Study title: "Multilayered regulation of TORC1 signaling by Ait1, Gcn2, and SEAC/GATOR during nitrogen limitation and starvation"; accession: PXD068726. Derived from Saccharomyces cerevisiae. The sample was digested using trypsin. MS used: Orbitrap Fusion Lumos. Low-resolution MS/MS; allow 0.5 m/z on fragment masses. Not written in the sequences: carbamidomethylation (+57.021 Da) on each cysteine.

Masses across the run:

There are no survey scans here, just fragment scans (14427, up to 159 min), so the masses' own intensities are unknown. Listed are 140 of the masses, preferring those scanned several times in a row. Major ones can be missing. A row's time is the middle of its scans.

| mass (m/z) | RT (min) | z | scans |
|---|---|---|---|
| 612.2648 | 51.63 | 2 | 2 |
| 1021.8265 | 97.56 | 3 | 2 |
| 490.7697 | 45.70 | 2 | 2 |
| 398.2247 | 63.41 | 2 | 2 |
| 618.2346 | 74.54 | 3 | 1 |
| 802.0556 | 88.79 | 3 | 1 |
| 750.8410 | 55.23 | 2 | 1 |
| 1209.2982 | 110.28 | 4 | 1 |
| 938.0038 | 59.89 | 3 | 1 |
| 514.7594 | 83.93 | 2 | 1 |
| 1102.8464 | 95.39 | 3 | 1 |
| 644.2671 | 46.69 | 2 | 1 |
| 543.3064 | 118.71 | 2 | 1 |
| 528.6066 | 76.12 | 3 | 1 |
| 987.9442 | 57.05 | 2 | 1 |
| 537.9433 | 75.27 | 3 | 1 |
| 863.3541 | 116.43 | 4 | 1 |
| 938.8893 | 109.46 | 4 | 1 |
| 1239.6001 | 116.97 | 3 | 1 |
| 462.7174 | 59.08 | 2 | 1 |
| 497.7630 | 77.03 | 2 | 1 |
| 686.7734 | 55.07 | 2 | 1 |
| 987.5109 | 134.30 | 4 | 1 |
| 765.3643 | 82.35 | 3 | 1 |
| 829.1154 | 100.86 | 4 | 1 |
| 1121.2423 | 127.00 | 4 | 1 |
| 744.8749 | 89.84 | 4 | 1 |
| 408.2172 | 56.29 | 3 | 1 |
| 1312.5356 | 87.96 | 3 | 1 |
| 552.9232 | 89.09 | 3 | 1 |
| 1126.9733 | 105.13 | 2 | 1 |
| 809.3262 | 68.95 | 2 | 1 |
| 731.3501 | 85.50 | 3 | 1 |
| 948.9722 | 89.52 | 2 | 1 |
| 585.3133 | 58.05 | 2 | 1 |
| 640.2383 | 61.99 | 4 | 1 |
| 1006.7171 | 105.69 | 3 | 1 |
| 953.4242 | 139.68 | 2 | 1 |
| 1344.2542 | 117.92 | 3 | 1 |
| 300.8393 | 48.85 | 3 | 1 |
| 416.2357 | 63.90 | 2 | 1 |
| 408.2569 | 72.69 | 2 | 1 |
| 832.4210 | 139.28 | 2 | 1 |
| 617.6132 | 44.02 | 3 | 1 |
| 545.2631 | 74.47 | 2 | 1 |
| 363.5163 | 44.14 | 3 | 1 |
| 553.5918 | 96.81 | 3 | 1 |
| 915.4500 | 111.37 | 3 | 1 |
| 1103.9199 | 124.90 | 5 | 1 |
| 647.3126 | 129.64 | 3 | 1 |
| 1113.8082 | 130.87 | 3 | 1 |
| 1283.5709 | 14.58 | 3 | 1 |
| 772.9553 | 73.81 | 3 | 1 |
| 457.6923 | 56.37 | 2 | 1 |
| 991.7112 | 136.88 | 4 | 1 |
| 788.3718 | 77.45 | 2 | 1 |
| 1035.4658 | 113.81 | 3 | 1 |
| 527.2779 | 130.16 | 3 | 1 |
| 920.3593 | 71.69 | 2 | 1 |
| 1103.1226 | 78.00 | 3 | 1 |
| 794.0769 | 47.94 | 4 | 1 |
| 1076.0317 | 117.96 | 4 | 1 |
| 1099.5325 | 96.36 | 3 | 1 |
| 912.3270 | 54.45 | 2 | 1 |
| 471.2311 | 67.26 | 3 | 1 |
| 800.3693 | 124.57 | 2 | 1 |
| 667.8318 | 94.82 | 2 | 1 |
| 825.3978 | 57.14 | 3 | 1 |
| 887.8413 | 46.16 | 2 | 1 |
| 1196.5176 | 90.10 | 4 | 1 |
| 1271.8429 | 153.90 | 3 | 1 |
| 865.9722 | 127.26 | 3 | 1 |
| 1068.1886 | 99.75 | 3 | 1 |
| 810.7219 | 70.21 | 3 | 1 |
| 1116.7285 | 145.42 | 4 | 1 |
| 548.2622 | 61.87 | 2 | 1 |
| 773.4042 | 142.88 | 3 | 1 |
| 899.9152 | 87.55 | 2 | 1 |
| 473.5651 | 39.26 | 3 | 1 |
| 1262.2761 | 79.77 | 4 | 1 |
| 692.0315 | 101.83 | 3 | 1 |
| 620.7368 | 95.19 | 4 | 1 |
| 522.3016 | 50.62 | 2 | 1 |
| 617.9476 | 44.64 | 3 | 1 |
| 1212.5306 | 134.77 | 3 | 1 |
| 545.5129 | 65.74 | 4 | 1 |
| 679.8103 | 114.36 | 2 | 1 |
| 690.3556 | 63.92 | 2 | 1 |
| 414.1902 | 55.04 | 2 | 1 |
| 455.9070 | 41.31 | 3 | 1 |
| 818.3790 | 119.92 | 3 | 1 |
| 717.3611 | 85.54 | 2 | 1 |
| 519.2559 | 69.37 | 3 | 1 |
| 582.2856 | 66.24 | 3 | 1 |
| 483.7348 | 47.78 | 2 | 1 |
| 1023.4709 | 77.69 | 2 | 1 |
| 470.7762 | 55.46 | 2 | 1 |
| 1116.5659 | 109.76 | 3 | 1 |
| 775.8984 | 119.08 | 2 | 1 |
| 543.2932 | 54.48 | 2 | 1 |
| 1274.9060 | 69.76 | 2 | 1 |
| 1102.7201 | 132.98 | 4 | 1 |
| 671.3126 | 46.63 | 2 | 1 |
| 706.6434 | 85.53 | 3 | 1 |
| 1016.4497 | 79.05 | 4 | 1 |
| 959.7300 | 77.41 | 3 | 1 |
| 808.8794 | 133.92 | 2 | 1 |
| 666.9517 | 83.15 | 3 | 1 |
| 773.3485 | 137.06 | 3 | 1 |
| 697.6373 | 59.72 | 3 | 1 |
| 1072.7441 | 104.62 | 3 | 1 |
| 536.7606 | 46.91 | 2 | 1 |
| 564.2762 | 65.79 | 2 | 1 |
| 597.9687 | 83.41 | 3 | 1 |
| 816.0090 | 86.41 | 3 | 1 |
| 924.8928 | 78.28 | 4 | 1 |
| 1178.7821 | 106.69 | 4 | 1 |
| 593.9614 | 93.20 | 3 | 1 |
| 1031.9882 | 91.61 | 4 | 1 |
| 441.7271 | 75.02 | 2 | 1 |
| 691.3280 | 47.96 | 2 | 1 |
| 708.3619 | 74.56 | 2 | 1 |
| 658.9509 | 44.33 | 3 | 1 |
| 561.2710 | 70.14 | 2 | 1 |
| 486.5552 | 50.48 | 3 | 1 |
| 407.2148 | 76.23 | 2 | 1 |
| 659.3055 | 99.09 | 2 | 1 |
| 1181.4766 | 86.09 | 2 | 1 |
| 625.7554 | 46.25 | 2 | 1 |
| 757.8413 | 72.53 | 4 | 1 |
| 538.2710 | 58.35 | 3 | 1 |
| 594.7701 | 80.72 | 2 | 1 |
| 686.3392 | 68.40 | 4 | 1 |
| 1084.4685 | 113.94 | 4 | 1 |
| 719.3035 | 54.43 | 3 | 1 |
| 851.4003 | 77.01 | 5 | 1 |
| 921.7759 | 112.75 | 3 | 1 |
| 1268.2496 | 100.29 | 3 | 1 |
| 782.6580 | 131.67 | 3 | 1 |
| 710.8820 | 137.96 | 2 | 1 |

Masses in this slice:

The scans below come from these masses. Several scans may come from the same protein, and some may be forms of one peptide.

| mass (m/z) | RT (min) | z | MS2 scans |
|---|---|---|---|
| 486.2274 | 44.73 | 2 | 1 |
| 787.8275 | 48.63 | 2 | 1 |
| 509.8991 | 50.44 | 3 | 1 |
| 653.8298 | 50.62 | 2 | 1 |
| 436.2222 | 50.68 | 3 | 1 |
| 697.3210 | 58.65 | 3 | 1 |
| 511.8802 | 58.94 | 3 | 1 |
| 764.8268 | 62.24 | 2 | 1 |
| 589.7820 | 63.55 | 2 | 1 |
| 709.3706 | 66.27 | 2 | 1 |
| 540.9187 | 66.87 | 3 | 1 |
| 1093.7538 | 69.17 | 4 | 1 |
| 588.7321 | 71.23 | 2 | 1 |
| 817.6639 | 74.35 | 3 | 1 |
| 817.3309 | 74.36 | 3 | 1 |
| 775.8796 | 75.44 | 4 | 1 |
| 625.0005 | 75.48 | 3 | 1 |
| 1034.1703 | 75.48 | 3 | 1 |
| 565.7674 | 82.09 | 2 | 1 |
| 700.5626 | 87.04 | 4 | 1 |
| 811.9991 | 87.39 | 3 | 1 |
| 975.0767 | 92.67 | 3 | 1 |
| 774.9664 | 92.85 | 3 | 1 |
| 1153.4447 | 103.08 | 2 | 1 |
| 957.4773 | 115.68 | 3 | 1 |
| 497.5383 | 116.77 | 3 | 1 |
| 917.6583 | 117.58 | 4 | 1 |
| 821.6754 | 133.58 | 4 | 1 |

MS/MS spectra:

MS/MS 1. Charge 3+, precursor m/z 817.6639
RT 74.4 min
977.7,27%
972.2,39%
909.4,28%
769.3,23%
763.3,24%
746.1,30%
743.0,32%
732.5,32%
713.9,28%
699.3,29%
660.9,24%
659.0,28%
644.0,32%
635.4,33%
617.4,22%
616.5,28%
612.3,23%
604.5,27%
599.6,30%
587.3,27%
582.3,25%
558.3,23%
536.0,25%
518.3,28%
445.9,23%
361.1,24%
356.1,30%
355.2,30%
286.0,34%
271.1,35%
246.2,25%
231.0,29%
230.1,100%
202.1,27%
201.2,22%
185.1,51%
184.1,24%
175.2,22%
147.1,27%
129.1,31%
Hits:
1. DNVGNSS[+79.9663]DTEDM[+15.9949]DEIDVQDKK with an M+1 precursor [toss-up]
2. DNVGNSSDT[+79.9663]EDM[+15.9949]DEIDVQDKK with an M+1 precursor [long shot]
3. DNVGNS[+79.9663]SDTEDM[+15.9949]DEIDVQDKK with an M+1 precursor [long shot]
Same sequence; the site is what is uncertain.
Fragment assignments, taking the likeliest candidate: 230.1: b2 | 732.5: y6 | 129.1: y1-H2O | 518.3: y4 | 147.1: y1 | 202.1: a2 | 587.3: b6

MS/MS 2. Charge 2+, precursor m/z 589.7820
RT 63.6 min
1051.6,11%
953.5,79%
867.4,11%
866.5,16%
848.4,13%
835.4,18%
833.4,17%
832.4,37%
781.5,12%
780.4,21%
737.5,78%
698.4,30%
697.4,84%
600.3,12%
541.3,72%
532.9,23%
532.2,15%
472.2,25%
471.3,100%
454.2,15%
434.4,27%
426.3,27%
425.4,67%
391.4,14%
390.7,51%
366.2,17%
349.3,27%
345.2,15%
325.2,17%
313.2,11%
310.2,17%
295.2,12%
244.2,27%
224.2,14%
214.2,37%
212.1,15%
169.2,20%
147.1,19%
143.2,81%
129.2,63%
Hits:
1. AAAST[+79.9663]PEPNLK [very likely]
Fragment assignments: 471.3: y4 | 697.4: y6 | 143.2: b2 | 129.2: y1-H2O | 390.7: y7-H3PO4++ | 214.2: b3 | 698.4: y6 isotope | 434.4: y8-H3PO4++ | 349.3: y6++ | 472.2: y4 isotope | 780.4: y7-H3PO4 | 147.1: y1 | 454.2: a5 or y4-NH3 | 600.3: y5 | 781.5: y7-H3PO4 isotope

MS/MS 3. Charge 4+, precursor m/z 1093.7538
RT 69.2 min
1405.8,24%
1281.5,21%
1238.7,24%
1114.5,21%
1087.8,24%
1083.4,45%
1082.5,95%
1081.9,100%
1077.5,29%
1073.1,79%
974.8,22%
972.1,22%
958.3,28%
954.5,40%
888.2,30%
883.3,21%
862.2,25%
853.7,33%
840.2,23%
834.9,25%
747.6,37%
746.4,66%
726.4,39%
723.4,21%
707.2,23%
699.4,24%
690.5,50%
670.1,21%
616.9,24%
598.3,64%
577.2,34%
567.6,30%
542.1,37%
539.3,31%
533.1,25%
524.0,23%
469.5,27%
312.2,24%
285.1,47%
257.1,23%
Hits:
1. RQPTDQNNQSNLNGGNNTQQPGTNSHYNNTNTDN[+0.9840]VSGLTR [long shot]
2. RQPTDQNNQSNLN[+0.9840]GGNNTQQPGTNSHYNNTNTDNVSGLTR [long shot]
3. RQPTDQNNQ[+0.9840]SNLNGGNNTQQPGTNSHYNNTNTDNVSGLTR [long shot]
4. RQPTDQNNQSNLNGGNNTQQPGTNSHYNNTN[+0.9840]TDNVSGLTR [long shot]
Same sequence; the site is what is uncertain.
Fragment assignments, taking the likeliest candidate: 1081.9: y20++ | 1082.5: b9 | 1073.1: y20-H2O++ | 598.3: b5 | 285.1: b2 | 1083.4: b9 isotope | 954.5: b8 or y17++ | 726.4: b6 | 542.1: b9++ | 539.3: y10++ | 1077.5: y10 | 257.1: a2 | 1281.5: b24-H2O++ or b24-NH3++

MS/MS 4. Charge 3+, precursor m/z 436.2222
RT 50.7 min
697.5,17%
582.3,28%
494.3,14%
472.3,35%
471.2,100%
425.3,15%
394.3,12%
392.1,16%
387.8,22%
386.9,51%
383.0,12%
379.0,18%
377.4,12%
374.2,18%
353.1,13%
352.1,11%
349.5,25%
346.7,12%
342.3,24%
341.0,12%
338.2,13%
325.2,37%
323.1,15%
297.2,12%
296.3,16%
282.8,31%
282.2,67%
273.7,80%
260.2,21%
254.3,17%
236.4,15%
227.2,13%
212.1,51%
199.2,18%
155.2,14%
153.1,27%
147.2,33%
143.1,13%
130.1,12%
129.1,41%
Against scan 2, the neutral mass is about 128.10 Da heavier. Recurring here: that scan's y1, y4, y6 and y6++. Moved by the same mass: scan 2's b3 to 342.3 (b4 here).
Hits:
1. KAAAST[+79.9663]PEPNLK [toss-up]
2. KAAAS[+79.9663]TPEPNLK [toss-up]
Same sequence; the site is what is uncertain.
Fragment assignments, taking the likeliest candidate: 471.2: y4 | 129.1: y1-H2O | 325.2: b4-NH3 | 472.3: y4 isotope | 147.2: y1 | 349.5: y6++ | 342.3: b4 | 260.2: y2 | 374.2: y3 | 697.5: y6 | 236.4: y4++

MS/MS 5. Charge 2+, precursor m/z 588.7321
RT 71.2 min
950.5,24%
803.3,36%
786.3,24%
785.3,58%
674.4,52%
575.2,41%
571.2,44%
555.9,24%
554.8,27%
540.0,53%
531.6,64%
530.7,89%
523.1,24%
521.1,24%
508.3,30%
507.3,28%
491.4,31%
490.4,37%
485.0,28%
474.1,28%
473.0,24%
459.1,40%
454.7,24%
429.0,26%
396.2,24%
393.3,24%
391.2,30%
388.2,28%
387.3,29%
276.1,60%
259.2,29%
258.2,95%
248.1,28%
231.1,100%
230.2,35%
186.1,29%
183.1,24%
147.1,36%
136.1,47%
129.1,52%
Hits:
1. QFEVS[+79.9663]DDEK [near certain]
Fragment assignments: 258.2: b2-H2O or y2-H2O | 276.1: y2 or b2 | 540.0: parent-H3PO4++ | 129.1: y1-H2O | 674.4: y6-H3PO4 | 575.2: y5-H3PO4 | 803.3: b7-H3PO4 or y7-H3PO4 | 147.1: y1 | 391.2: y3 | 248.1: a2 | 950.5: y8-H3PO4

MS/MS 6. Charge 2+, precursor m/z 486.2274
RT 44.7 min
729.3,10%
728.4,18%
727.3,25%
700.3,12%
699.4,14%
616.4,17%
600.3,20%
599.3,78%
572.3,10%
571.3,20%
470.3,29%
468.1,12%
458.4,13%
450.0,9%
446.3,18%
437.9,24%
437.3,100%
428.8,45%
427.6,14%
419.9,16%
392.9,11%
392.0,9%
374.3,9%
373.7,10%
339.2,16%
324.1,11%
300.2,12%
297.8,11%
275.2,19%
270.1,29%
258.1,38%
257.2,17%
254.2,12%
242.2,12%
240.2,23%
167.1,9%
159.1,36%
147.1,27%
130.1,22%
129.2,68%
Hits:
1. RLS[+79.9663]MEQK [very likely]
Fragment assignments: 599.3: b5-H3PO4 | 129.2: a1 | 258.1: y2-NH3 | 270.1: b2 | 470.3: b4-H3PO4 | 147.1: y1 | 727.3: b6-H3PO4 | 600.3: b5-H3PO4 isotope | 275.2: y2 | 257.2: y2-H2O | 339.2: b3-H3PO4 | 242.2: a2

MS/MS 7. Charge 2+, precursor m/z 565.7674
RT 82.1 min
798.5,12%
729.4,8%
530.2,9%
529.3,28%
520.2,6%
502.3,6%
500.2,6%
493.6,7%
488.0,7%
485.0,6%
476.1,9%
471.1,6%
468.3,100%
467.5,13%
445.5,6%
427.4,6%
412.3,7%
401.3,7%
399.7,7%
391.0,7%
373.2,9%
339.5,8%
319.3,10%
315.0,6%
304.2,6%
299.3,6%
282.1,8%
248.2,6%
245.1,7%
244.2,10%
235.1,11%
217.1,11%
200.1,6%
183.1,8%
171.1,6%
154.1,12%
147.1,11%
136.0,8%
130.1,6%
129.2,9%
Hits:
1. SM[+15.9949]S[+79.9663]SLPIATK [very likely]
2. SM[+15.9949]SS[+79.9663]LPIATK [long shot]
3. S[+79.9663]M[+15.9949]SSLPIATK [long shot]
Same sequence; the site is what is uncertain.
Fragment assignments, taking the likeliest candidate: 529.3: y5 | 798.5: y8-H3PO4 | 147.1: y1 | 217.1: b2-H2O | 235.1: b2 | 319.3: y3 | 530.2: y5 isotope | 129.2: y1-H2O | 729.4: y7 | 399.7: y8-H3PO4++ | 391.0: b4-H3PO4 | 304.2: b3-H3PO4 | 471.1: b4-H2O | 248.2: y2

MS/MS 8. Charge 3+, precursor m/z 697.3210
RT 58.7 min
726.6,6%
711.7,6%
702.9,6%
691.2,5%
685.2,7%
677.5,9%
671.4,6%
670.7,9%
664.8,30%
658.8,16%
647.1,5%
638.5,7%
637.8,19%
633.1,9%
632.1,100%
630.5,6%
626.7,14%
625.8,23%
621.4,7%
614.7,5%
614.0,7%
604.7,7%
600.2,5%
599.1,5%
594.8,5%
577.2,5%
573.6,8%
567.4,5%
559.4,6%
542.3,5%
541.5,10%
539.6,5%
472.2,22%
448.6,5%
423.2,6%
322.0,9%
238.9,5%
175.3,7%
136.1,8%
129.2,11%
Hits: no confident match

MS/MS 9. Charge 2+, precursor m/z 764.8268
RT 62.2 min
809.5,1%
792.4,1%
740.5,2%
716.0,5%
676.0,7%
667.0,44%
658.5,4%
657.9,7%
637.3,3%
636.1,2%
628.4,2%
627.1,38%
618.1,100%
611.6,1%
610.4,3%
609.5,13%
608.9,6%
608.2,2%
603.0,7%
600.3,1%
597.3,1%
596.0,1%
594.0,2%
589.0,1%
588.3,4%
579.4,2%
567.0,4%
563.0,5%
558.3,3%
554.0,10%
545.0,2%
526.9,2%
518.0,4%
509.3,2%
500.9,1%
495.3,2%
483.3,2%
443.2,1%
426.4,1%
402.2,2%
Hits: no peptide assigned

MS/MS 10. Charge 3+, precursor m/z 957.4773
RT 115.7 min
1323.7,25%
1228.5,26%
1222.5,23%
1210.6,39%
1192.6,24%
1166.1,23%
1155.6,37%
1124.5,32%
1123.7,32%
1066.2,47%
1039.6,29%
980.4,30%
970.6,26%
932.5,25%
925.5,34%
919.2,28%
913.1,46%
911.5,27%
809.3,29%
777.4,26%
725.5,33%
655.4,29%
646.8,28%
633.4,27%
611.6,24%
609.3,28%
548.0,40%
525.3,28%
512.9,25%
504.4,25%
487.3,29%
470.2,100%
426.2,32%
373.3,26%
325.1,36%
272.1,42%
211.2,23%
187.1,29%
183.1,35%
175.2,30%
Hits:
1. TPLNVTAVDNSSHLISPDVSVSS[+79.9663]PTPR [toss-up]
2. TPLNVTAVDNSSHLISPDVS[+79.9663]VSSPTPR [long shot]
3. TPLNVTAVDNSSHLISPDVSVS[+79.9663]SPTPR [long shot]
Same sequence; the site is what is uncertain.
Fragment assignments, taking the likeliest candidate: 470.2: y4 | 272.1: y2 | 1210.6: y12-H3PO4 | 725.5: b14++ | 426.2: b4 | 1124.5: y10 | 980.4: y18++ | 175.2: y1 | 187.1: y3++ | 525.3: b5 | 609.3: b6-NH3 | 911.5: b9 or y9-H3PO4 | 373.3: y3 | 1323.7: y13-H3PO4 | 611.6: y11++

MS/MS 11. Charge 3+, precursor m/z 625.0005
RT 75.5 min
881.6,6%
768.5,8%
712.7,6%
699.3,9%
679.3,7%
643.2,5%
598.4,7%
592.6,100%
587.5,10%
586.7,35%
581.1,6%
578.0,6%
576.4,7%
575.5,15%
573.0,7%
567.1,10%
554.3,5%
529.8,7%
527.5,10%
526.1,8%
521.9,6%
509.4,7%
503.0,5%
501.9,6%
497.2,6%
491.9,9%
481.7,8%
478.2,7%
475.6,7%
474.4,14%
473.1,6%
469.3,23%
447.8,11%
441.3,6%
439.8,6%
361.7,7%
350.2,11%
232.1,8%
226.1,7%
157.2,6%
Hits:
1. RPSQPLNTLS[+79.9663]PKLEGR [near certain]
Fragment assignments: 592.6: parent-H3PO4+++ | 469.3: b4 | 474.4: y4 | 447.8: b8++ | 350.2: y6++ | 567.1: b15+++ or y15-H2O+++ | 491.9: y9-H3PO4++ | 699.3: y6 | 232.1: y2 | 481.7: y8-NH3++ or y8-H2O++ | 768.5: y7-H3PO4 | 679.3: b6 | 226.1: a2 | 881.6: y8-H3PO4 | 157.2: y1-H2O

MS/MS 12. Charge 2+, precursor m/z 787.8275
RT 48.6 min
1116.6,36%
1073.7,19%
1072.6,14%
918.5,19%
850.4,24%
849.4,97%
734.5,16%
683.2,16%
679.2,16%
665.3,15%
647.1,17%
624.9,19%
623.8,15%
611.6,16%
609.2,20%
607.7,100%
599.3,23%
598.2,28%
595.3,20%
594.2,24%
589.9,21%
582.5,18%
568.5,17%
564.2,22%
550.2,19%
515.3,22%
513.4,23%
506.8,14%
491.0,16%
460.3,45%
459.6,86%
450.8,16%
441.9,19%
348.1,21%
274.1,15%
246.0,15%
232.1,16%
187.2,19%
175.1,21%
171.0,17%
Hits:
1. SSGEPTS[+79.9663]PSTSSNTR [very likely]
Fragment assignments: 607.7: y11++ | 849.4: y8 | 459.6: y9-H3PO4++ | 1116.6: y11-H3PO4 | 850.4: y8 isotope | 564.2: y5 | 175.1: b2 or y1 | 918.5: y9-H3PO4 | 232.1: b3 | 665.3: y6

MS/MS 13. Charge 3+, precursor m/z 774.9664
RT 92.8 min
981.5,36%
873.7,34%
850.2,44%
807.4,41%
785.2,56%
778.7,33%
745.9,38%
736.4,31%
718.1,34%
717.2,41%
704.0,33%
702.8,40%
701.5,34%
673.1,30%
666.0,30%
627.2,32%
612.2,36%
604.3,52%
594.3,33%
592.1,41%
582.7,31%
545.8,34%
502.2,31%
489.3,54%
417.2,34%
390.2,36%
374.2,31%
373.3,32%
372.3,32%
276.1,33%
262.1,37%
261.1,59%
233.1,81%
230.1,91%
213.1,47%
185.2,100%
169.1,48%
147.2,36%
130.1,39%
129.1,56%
Hits:
1. DNVGNS[+79.9663]SDTEDM[+15.9949]DEIDVQDK with an M+1 precursor [toss-up]
2. DNVGNSS[+79.9663]DTEDM[+15.9949]DEIDVQDK with an M+1 precursor [long shot]
3. DNVGNSSDT[+79.9663]EDM[+15.9949]DEIDVQDK with an M+1 precursor [long shot]
Same sequence; the site is what is uncertain.
Fragment assignments, taking the likeliest candidate: 230.1: b2 | 785.2: y13++ | 129.1: y1-H2O | 489.3: y4 | 604.3: y5 | 262.1: y2 | 612.2: y10++ | 147.2: y1 | 390.2: y3

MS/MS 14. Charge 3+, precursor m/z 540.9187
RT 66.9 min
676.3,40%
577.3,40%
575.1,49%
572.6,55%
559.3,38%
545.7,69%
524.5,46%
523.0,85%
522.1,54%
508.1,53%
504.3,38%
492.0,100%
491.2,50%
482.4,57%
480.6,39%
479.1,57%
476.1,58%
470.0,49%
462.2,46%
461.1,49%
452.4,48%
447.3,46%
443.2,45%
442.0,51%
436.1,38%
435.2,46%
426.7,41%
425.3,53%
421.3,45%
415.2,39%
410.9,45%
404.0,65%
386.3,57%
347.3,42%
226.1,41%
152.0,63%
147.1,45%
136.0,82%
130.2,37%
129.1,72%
Hits:
1. KFSVSS[+79.9663]NDSQNSLK [toss-up]
2. KFSVS[+79.9663]SNDSQNSLK [toss-up]
3. KFS[+79.9663]VSSNDSQNSLK [long shot]
4. KFSVSSNDS[+79.9663]QNSLK [long shot]
Same sequence; the site is what is uncertain.
Fragment assignments, taking the likeliest candidate: 461.1: y4 | 147.1: y1 | 347.3: y3 | 676.3: y6

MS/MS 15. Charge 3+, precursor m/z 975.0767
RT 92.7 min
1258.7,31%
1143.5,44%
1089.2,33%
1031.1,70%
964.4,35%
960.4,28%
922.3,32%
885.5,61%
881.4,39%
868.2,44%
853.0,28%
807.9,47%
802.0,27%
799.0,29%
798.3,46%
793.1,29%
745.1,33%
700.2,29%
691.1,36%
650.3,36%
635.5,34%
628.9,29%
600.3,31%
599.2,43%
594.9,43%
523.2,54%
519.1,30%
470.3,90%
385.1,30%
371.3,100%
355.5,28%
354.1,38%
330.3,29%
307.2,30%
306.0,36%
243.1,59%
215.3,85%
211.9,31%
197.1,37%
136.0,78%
Hits:
1. ELYEDDGNRS[+79.9663]ENYDEESAQEVPVR [very likely]
Fragment assignments: 371.3: y3 | 470.3: y4 | 136.0: Y immonium | 1031.1: y18-H3PO4++ | 885.5: y8 | 243.1: b2 | 798.3: y7 | 1143.5: y10 | 599.2: y5 | 650.3: b5 | 1258.7: y11

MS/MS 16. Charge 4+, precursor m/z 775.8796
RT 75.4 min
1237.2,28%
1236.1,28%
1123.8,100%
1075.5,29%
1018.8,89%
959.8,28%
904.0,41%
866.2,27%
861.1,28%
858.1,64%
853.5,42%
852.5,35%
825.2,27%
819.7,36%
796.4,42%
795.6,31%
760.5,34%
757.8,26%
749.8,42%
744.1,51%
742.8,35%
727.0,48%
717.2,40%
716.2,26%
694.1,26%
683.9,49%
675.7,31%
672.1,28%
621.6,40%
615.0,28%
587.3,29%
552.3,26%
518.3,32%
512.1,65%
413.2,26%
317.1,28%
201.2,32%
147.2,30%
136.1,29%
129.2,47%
Hits:
1. NS[+79.9663]QTVSGTPITQTESKKEENETISNVAK [long shot]
2. NSQT[+79.9663]VSGTPITQTESKKEENETISNVAK [long shot]
3. NSQTVSGT[+79.9663]PITQTESKKEENETISNVAK [long shot]
4. NSQTVS[+79.9663]GTPITQTESKKEENETISNVAK [long shot]
Same sequence; the site is what is uncertain.
Fragment assignments, taking the likeliest candidate: 1123.8: y20++ | 1018.8: y18++ | 512.1: b5-H3PO4 | 129.2: y1-H2O | 853.5: y15++ | 749.8: y20+++ | 904.0: y16++ | 717.2: y19+++ | 518.3: y5 | 147.2: y1 | 1075.5: y19++ | 317.1: y3 | 757.8: b15-H3PO4++ or b21-H3PO4+++ | 413.2: b4-H3PO4 or y4-H2O

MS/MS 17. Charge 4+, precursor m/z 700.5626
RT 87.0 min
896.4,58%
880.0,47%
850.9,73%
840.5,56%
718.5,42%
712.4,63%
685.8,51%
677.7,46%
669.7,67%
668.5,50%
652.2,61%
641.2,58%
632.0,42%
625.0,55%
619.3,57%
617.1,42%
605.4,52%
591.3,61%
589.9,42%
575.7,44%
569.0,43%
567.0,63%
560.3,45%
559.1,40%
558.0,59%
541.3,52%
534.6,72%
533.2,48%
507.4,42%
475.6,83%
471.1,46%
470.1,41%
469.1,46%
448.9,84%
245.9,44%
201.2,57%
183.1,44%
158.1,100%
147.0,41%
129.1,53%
Hits:
1. NAPLDS[+79.9663]KDENFASVS[+79.9663]PAGPSSVHNAK [long shot]
2. NAPLDSKDENFAS[+79.9663]VS[+79.9663]PAGPSSVHNAK [long shot]
Same sequence; the site is what is uncertain.
Fragment assignments, taking the likeliest candidate: 158.1: a2 | 896.4: y9 | 129.1: y1-H2O | 469.1: y4 | 147.0: y1

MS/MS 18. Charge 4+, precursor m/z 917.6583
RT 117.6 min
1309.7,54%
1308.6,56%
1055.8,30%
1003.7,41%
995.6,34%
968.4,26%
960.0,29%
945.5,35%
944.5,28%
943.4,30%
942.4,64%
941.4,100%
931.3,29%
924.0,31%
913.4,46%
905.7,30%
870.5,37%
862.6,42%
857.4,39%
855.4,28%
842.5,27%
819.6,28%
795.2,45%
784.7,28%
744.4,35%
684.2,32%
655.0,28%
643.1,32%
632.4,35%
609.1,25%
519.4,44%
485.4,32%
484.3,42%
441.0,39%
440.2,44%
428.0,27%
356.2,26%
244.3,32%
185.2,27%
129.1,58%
Hits:
1. ASS[+79.9663]ASRTNLAPNNTSTS[+79.9663]S[+79.9663]LMKPESSLYLGNSNK [long shot]
2. ASS[+79.9663]ASRTNLAPNNTS[+79.9663]TSS[+79.9663]LMKPESSLYLGNSNK [long shot]
3. ASS[+79.9663]ASRTNLAPNNTST[+79.9663]SS[+79.9663]LMKPESSLYLGNSNK [long shot]
4. ASS[+79.9663]ASRTNLAPNNT[+79.9663]STS[+79.9663]SLMKPESSLYLGNSNK [long shot]
Same sequence; the site is what is uncertain.
Fragment assignments, taking the likeliest candidate: 941.4: b10-H3PO4 | 942.4: b10-H3PO4 isotope | 129.1: y1-H2O | 1308.6: y12 | 1309.7: y12 isotope | 913.4: parent-H2O++++ | 795.2: y7 | 519.4: y5 | 484.3: b5 | 870.5: b9-H3PO4 | 632.4: y6 | 945.5: b18-H3PO4++ | 995.6: y9 | 655.0: y12++ | 784.7: y14++ | 855.4: b8 | 428.0: b8++ | 968.4: b9

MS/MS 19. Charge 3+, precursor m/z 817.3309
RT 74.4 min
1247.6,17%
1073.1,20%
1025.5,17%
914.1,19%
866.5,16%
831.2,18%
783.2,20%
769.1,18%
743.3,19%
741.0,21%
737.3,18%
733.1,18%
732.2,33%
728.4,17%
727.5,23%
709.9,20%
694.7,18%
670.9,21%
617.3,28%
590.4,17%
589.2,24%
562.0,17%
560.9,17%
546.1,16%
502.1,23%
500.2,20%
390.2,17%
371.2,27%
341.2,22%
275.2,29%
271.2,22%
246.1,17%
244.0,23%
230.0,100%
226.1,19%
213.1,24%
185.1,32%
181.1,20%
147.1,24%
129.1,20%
Hits:
1. DNVGNSSDT[+79.9663]EDM[+15.9949]DEIDVQDKK [toss-up]
2. DNVGNSS[+79.9663]DTEDM[+15.9949]DEIDVQDKK [long shot]
3. DNVGNS[+79.9663]SDTEDM[+15.9949]DEIDVQDKK [long shot]
Same sequence; the site is what is uncertain.
Fragment assignments, taking the likeliest candidate: 230.0: b2 | 732.2: y6 | 275.2: y2 | 617.3: y5 | 213.1: b2-NH3 | 147.1: y1 | 741.0: y12++ or y19+++ | 129.1: y1-H2O | 500.2: b5 | 733.1: y6 isotope | 831.2: y13++ | 390.2: y3

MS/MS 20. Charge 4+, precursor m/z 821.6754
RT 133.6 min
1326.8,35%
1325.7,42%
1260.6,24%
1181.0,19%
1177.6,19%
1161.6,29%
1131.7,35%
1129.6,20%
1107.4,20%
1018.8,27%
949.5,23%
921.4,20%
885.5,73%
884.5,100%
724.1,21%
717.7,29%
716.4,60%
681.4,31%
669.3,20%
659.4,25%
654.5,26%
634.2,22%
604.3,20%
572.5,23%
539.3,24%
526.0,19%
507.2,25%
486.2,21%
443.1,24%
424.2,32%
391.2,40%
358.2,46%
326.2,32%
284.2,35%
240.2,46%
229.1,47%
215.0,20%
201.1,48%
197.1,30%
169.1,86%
Hits:
1. DLEPVKT[+79.9663]GGTTVPAAPVSSAPVSSAPAPLDPFK [toss-up]
2. DLEPVKTGGT[+79.9663]TVPAAPVSSAPVSSAPAPLDPFK [long shot]
3. DLEPVKTGGTT[+79.9663]VPAAPVSSAPVSSAPAPLDPFK [long shot]
Same sequence; the site is what is uncertain.
Fragment assignments, taking the likeliest candidate: 884.5: y8 | 885.5: y8 isotope | 716.4: y6 | 201.1: a2 | 229.1: b2 | 358.2: b3 | 1325.7: y13 | 391.2: y3 | 1326.8: y13 isotope | 1161.6: b11-H2O | 654.5: a6 or y13-H2O++ | 443.1: y8++ | 1260.6: b12-H2O | 949.5: a9 | 724.1: b14++ | 1129.6: y11

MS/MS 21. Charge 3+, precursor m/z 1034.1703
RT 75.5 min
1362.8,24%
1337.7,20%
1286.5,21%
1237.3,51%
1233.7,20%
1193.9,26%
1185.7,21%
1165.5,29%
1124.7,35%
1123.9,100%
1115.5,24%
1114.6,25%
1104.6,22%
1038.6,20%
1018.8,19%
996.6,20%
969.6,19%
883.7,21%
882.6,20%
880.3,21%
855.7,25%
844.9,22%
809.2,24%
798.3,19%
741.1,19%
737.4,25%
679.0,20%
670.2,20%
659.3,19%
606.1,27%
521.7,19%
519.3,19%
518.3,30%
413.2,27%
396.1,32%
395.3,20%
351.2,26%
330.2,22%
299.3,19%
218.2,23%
Hits:
1. NSQTVSGT[+79.9663]PITQTESKKEENETISNVAK [toss-up]
2. NSQTVS[+79.9663]GTPITQTESKKEENETISNVAK [long shot]
3. NSQT[+79.9663]VSGTPITQTESKKEENETISNVAK [long shot]
Same sequence; the site is what is uncertain.
Fragment assignments, taking the likeliest candidate: 1123.9: y20++ | 1237.3: y23-H3PO4++ | 518.3: y5 | 413.2: b4-H2O or y4-H2O | 1193.9: y22-H3PO4++ | 1114.6: y20-H2O++ | 218.2: y2 | 1104.6: y10 | 330.2: b3 | 1233.7: y11 | 1018.8: y18++ | 299.3: y3-H2O

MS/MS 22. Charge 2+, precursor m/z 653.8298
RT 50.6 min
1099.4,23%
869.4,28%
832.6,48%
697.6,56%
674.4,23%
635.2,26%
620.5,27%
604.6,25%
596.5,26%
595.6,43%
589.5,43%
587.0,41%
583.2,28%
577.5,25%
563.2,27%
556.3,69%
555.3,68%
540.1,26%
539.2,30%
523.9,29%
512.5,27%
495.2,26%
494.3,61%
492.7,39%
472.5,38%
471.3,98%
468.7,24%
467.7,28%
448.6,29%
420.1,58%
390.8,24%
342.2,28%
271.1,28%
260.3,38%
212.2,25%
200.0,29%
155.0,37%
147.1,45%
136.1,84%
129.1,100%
Against scan 2, this peptide measures about 128.10 Da heavier. Shared peaks include that scan's y1 and y4. Shifted by that mass: that scan's b2 to 271.1 (b3 here), b3 to 342.2 (b4 here).
Hits:
1. KAAAST[+79.9663]PEPNLK [toss-up]
2. KAAAS[+79.9663]TPEPNLK [toss-up]
Same sequence; the site is what is uncertain.
Fragment assignments, taking the likeliest candidate: 129.1: y1-H2O | 471.3: y4 | 147.1: y1 | 260.3: y2 | 200.0: b2 | 342.2: b4 | 271.1: b3 | 583.2: y5-NH3 | 390.8: y7-H3PO4++

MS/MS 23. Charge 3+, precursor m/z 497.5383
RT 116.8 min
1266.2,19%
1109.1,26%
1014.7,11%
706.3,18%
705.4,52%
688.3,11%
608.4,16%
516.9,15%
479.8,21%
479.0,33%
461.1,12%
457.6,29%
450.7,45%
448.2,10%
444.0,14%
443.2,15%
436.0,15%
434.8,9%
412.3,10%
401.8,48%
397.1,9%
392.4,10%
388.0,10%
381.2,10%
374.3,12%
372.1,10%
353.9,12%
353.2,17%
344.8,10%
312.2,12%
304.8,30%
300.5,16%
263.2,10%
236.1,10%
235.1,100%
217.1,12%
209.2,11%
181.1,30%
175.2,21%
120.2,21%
Hits:
1. DFFT[+79.9663]PPS[+79.9663]VQHR [near certain]
Fragment assignments: 235.1: a2 | 705.4: y6-H3PO4 | 401.8: y7-H3PO4++ or y6++ | 450.7: y7++ | 304.8: y5-H3PO4++ | 120.2: F immonium | 175.2: y1 | 608.4: y5-H3PO4 | 312.2: y2 | 688.3: b5 or y10++ | 344.8: b5++ or y5-H2O++ | 263.2: b2

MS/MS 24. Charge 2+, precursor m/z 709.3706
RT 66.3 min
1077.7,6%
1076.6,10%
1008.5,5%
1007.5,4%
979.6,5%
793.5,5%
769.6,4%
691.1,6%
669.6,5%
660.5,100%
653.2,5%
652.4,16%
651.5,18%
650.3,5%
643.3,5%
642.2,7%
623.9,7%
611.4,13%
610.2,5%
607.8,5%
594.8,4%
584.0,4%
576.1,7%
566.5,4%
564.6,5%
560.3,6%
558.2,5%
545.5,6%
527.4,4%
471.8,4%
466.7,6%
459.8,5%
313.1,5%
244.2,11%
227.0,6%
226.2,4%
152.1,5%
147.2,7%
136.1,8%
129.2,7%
Hits: unassigned

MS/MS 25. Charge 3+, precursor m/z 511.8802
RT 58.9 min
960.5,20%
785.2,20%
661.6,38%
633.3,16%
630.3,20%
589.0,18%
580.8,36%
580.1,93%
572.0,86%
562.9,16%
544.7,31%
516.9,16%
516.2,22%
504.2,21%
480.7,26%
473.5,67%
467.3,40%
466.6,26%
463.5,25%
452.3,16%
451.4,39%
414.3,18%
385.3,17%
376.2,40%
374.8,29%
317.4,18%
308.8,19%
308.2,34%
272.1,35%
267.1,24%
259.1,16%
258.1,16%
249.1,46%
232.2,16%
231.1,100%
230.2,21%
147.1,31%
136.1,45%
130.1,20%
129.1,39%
Hits:
1. QFEVS[+79.9663]DDEKNDK [near certain]
Fragment assignments: 580.1: b9++ | 376.2: y3 | 451.4: b7++ | 129.1: y1-H2O | 147.1: y1 | 374.8: y6++ | 466.6: b8-H3PO4++ or y8-H3PO4++ | 504.2: y4 or b4 | 317.4: y5++ | 259.1: b2-NH3 | 258.1: b2-H2O | 633.3: y5

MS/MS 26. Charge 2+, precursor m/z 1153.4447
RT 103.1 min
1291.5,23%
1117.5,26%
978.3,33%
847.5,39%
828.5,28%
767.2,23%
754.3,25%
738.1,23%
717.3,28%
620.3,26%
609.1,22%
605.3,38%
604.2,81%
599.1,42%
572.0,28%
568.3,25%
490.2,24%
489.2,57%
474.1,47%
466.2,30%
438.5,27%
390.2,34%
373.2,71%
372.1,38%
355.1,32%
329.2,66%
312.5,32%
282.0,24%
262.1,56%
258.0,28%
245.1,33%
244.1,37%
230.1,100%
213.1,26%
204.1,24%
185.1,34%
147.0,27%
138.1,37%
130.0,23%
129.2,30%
Hits:
1. DNVGNS[+79.9663]SDTEDMDEIDVQDK [toss-up]
2. DNVGNSS[+79.9663]DTEDMDEIDVQDK [long shot]
3. DNVGNSSDT[+79.9663]EDMDEIDVQDK [long shot]
Same sequence; the site is what is uncertain.
Fragment assignments, taking the likeliest candidate: 230.1: b2 | 604.2: y5 or y10++ | 329.2: b3 | 489.2: y4 | 262.1: y2 | 372.1: y3-H2O | 244.1: y2-H2O | 390.2: y3 | 129.2: y1-H2O | 828.5: y7-H2O | 717.3: y6 | 147.0: y1 | 213.1: b2-NH3 | 754.3: b7 | 490.2: y4 isotope

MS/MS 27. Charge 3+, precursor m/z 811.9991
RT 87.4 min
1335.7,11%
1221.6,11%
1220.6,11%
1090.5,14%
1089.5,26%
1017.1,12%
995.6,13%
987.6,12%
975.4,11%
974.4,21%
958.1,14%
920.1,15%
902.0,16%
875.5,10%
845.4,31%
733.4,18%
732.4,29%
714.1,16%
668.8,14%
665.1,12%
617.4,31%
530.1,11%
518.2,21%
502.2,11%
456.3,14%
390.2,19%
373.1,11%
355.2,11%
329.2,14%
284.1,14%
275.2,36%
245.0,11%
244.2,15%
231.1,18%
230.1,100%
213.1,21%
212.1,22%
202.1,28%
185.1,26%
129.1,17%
Hits:
1. DNVGNSS[+79.9663]DTEDMDEIDVQDKK [toss-up]
2. DNVGNSSDT[+79.9663]EDMDEIDVQDKK [long shot]
3. DNVGNS[+79.9663]SDTEDMDEIDVQDKK [long shot]
Same sequence; the site is what is uncertain.
Fragment assignments, taking the likeliest candidate: 230.1: b2 | 275.2: y2 | 845.4: y7 | 617.4: y5 | 732.4: y6 | 202.1: a2 | 1089.5: y9 | 212.1: b2-H2O | 974.4: y8 | 518.2: y4 | 390.2: y3 | 733.4: y6 isotope | 129.1: y1-H2O | 1090.5: y9 isotope | 668.8: y11++ | 329.2: b3 | 1335.7: y11 | 975.4: y8 isotope | 1220.6: y10 | 875.5: y15-H3PO4++

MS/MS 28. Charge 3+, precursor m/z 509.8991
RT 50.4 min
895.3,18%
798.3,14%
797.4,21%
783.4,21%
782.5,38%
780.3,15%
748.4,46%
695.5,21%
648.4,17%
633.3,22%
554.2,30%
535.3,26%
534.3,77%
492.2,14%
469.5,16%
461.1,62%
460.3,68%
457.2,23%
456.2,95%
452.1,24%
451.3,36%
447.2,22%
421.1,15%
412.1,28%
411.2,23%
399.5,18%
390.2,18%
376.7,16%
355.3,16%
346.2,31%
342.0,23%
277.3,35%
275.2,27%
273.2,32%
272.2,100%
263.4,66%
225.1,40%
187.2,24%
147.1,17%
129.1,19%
Hits:
1. T[+79.9663]RDTPEDVSTAGAK [very likely]
2. TRDT[+79.9663]PEDVSTAGAK [long shot]
Same sequence; the site is what is uncertain.
Fragment assignments, taking the likeliest candidate: 456.2: b4-H3PO4 | 534.3: y6 | 748.4: y8 | 277.3: b5-H3PO4++ | 346.2: y4 | 554.2: b4 | 275.2: y3 | 535.3: y6 isotope | 457.2: b4-H3PO4 isotope | 633.3: y7 | 447.2: y5 | 797.4: b7-H3PO4 | 129.1: y1-H2O | 895.3: b7 | 147.1: y1 | 780.3: b6 | 492.2: b9-H3PO4++ | 798.3: b7-H3PO4 isotope

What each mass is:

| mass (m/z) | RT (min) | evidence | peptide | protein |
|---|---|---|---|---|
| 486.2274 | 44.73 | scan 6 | RLS[+79.9663]MEQK | KSP1 |
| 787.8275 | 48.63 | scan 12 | SSGEPTS[+79.9663]PSTSSNTR | HEK2 |
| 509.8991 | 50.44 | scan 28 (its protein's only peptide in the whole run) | T[+79.9663]RDTPEDVSTAGAK (site uncertain) | YIL002W-A (rests on one peptide) |
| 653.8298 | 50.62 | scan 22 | KAAAST[+79.9663]PEPNLK (site uncertain) | SLA1 |
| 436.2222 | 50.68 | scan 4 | KAAAST[+79.9663]PEPNLK (site uncertain) | SLA1 |
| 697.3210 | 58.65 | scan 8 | not assigned | - |
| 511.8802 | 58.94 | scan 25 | QFEVS[+79.9663]DDEKNDK | SNF2 |
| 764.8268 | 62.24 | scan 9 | not assigned | - |
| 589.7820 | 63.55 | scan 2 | AAAST[+79.9663]PEPNLK | SLA1 |
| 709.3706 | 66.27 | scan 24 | not assigned | - |
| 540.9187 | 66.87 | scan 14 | KFSVSS[+79.9663]NDSQNSLK (site uncertain) | NVJ2 |
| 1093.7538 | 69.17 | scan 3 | RQPTDQNNQSNLNGGNNTQQPGTNSHYNNTNTDN[+0.9840]VSGLTR (only a guess) | SNF2, if the peptide is right |
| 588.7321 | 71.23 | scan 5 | QFEVS[+79.9663]DDEK | SNF2 |
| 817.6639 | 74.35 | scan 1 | DNVGNSS[+79.9663]DTEDM[+15.9949]DEIDVQDKK with an M+1 precursor (site uncertain) | NVJ2 |
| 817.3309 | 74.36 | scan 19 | DNVGNSSDT[+79.9663]EDM[+15.9949]DEIDVQDKK (site uncertain) | NVJ2 |
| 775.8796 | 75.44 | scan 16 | NS[+79.9663]QTVSGTPITQTESKKEENETISNVAK (site uncertain) | SNF2 |
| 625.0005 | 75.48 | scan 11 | RPSQPLNTLS[+79.9663]PKLEGR | NVJ2 |
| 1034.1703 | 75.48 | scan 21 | NSQTVSGT[+79.9663]PITQTESKKEENETISNVAK (only a guess) | SNF2, if the peptide is right |
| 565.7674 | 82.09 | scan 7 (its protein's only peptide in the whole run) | SM[+15.9949]S[+79.9663]SLPIATK (site uncertain) | ZRG17 (rests on one peptide) |
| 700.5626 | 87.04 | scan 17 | NAPLDS[+79.9663]KDENFASVS[+79.9663]PAGPSSVHNAK (only a guess) | SNF2, if the peptide is right |
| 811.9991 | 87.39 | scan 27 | DNVGNSS[+79.9663]DTEDMDEIDVQDKK (site uncertain) | NVJ2 |
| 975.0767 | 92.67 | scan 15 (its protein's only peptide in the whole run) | ELYEDDGNRS[+79.9663]ENYDEESAQEVPVR | YOR338W (rests on one peptide) |
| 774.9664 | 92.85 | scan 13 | DNVGNS[+79.9663]SDTEDM[+15.9949]DEIDVQDK with an M+1 precursor (site uncertain) | NVJ2 |
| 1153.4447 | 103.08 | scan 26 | DNVGNS[+79.9663]SDTEDMDEIDVQDK (site uncertain) | NVJ2 |
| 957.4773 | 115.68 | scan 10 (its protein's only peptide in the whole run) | TPLNVTAVDNSSHLISPDVSVSS[+79.9663]PTPR (site uncertain) | SIZ1 (rests on one peptide) |
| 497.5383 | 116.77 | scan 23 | DFFT[+79.9663]PPS[+79.9663]VQHR | KSP1 |
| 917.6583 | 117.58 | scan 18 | ASS[+79.9663]ASRTNLAPNNTSTS[+79.9663]S[+79.9663]LMKPESSLYLGNSNK (only a guess) | FLC2, if the peptide is right |
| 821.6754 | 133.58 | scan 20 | DLEPVKT[+79.9663]GGTTVPAAPVSSAPVSSAPAPLDPFK (site uncertain) | SLA1 |

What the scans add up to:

- Scans 1, 11, 13, 14, 19, 26 and 27: 4 peptides of Nucleus-vacuole junction protein 2 (NVJ2, Q06833). These scans cover residues 616-636, 667-682 and 712-725 of its 770 residues.
- Scans 2, 4, 20 and 22: 3 peptides of Actin cytoskeleton-regulatory complex protein SLA1 (SLA1, P32790). These scans cover residues 813-857 of its 1244 residues.
- Scans 5, 16 and 25: 3 peptides of Transcription regulatory protein SNF2 (SNF2, P22082). These scans cover residues 376-403 and 1371-1382 of its 1703 residues. Scans 3, 17 and 21 may belong here too.
- Scans 6 and 23: 2 peptides of Serine/threonine-protein kinase KSP1 (KSP1, P38691). These scans cover residues 523-533 and 825-831 of its 1029 residues.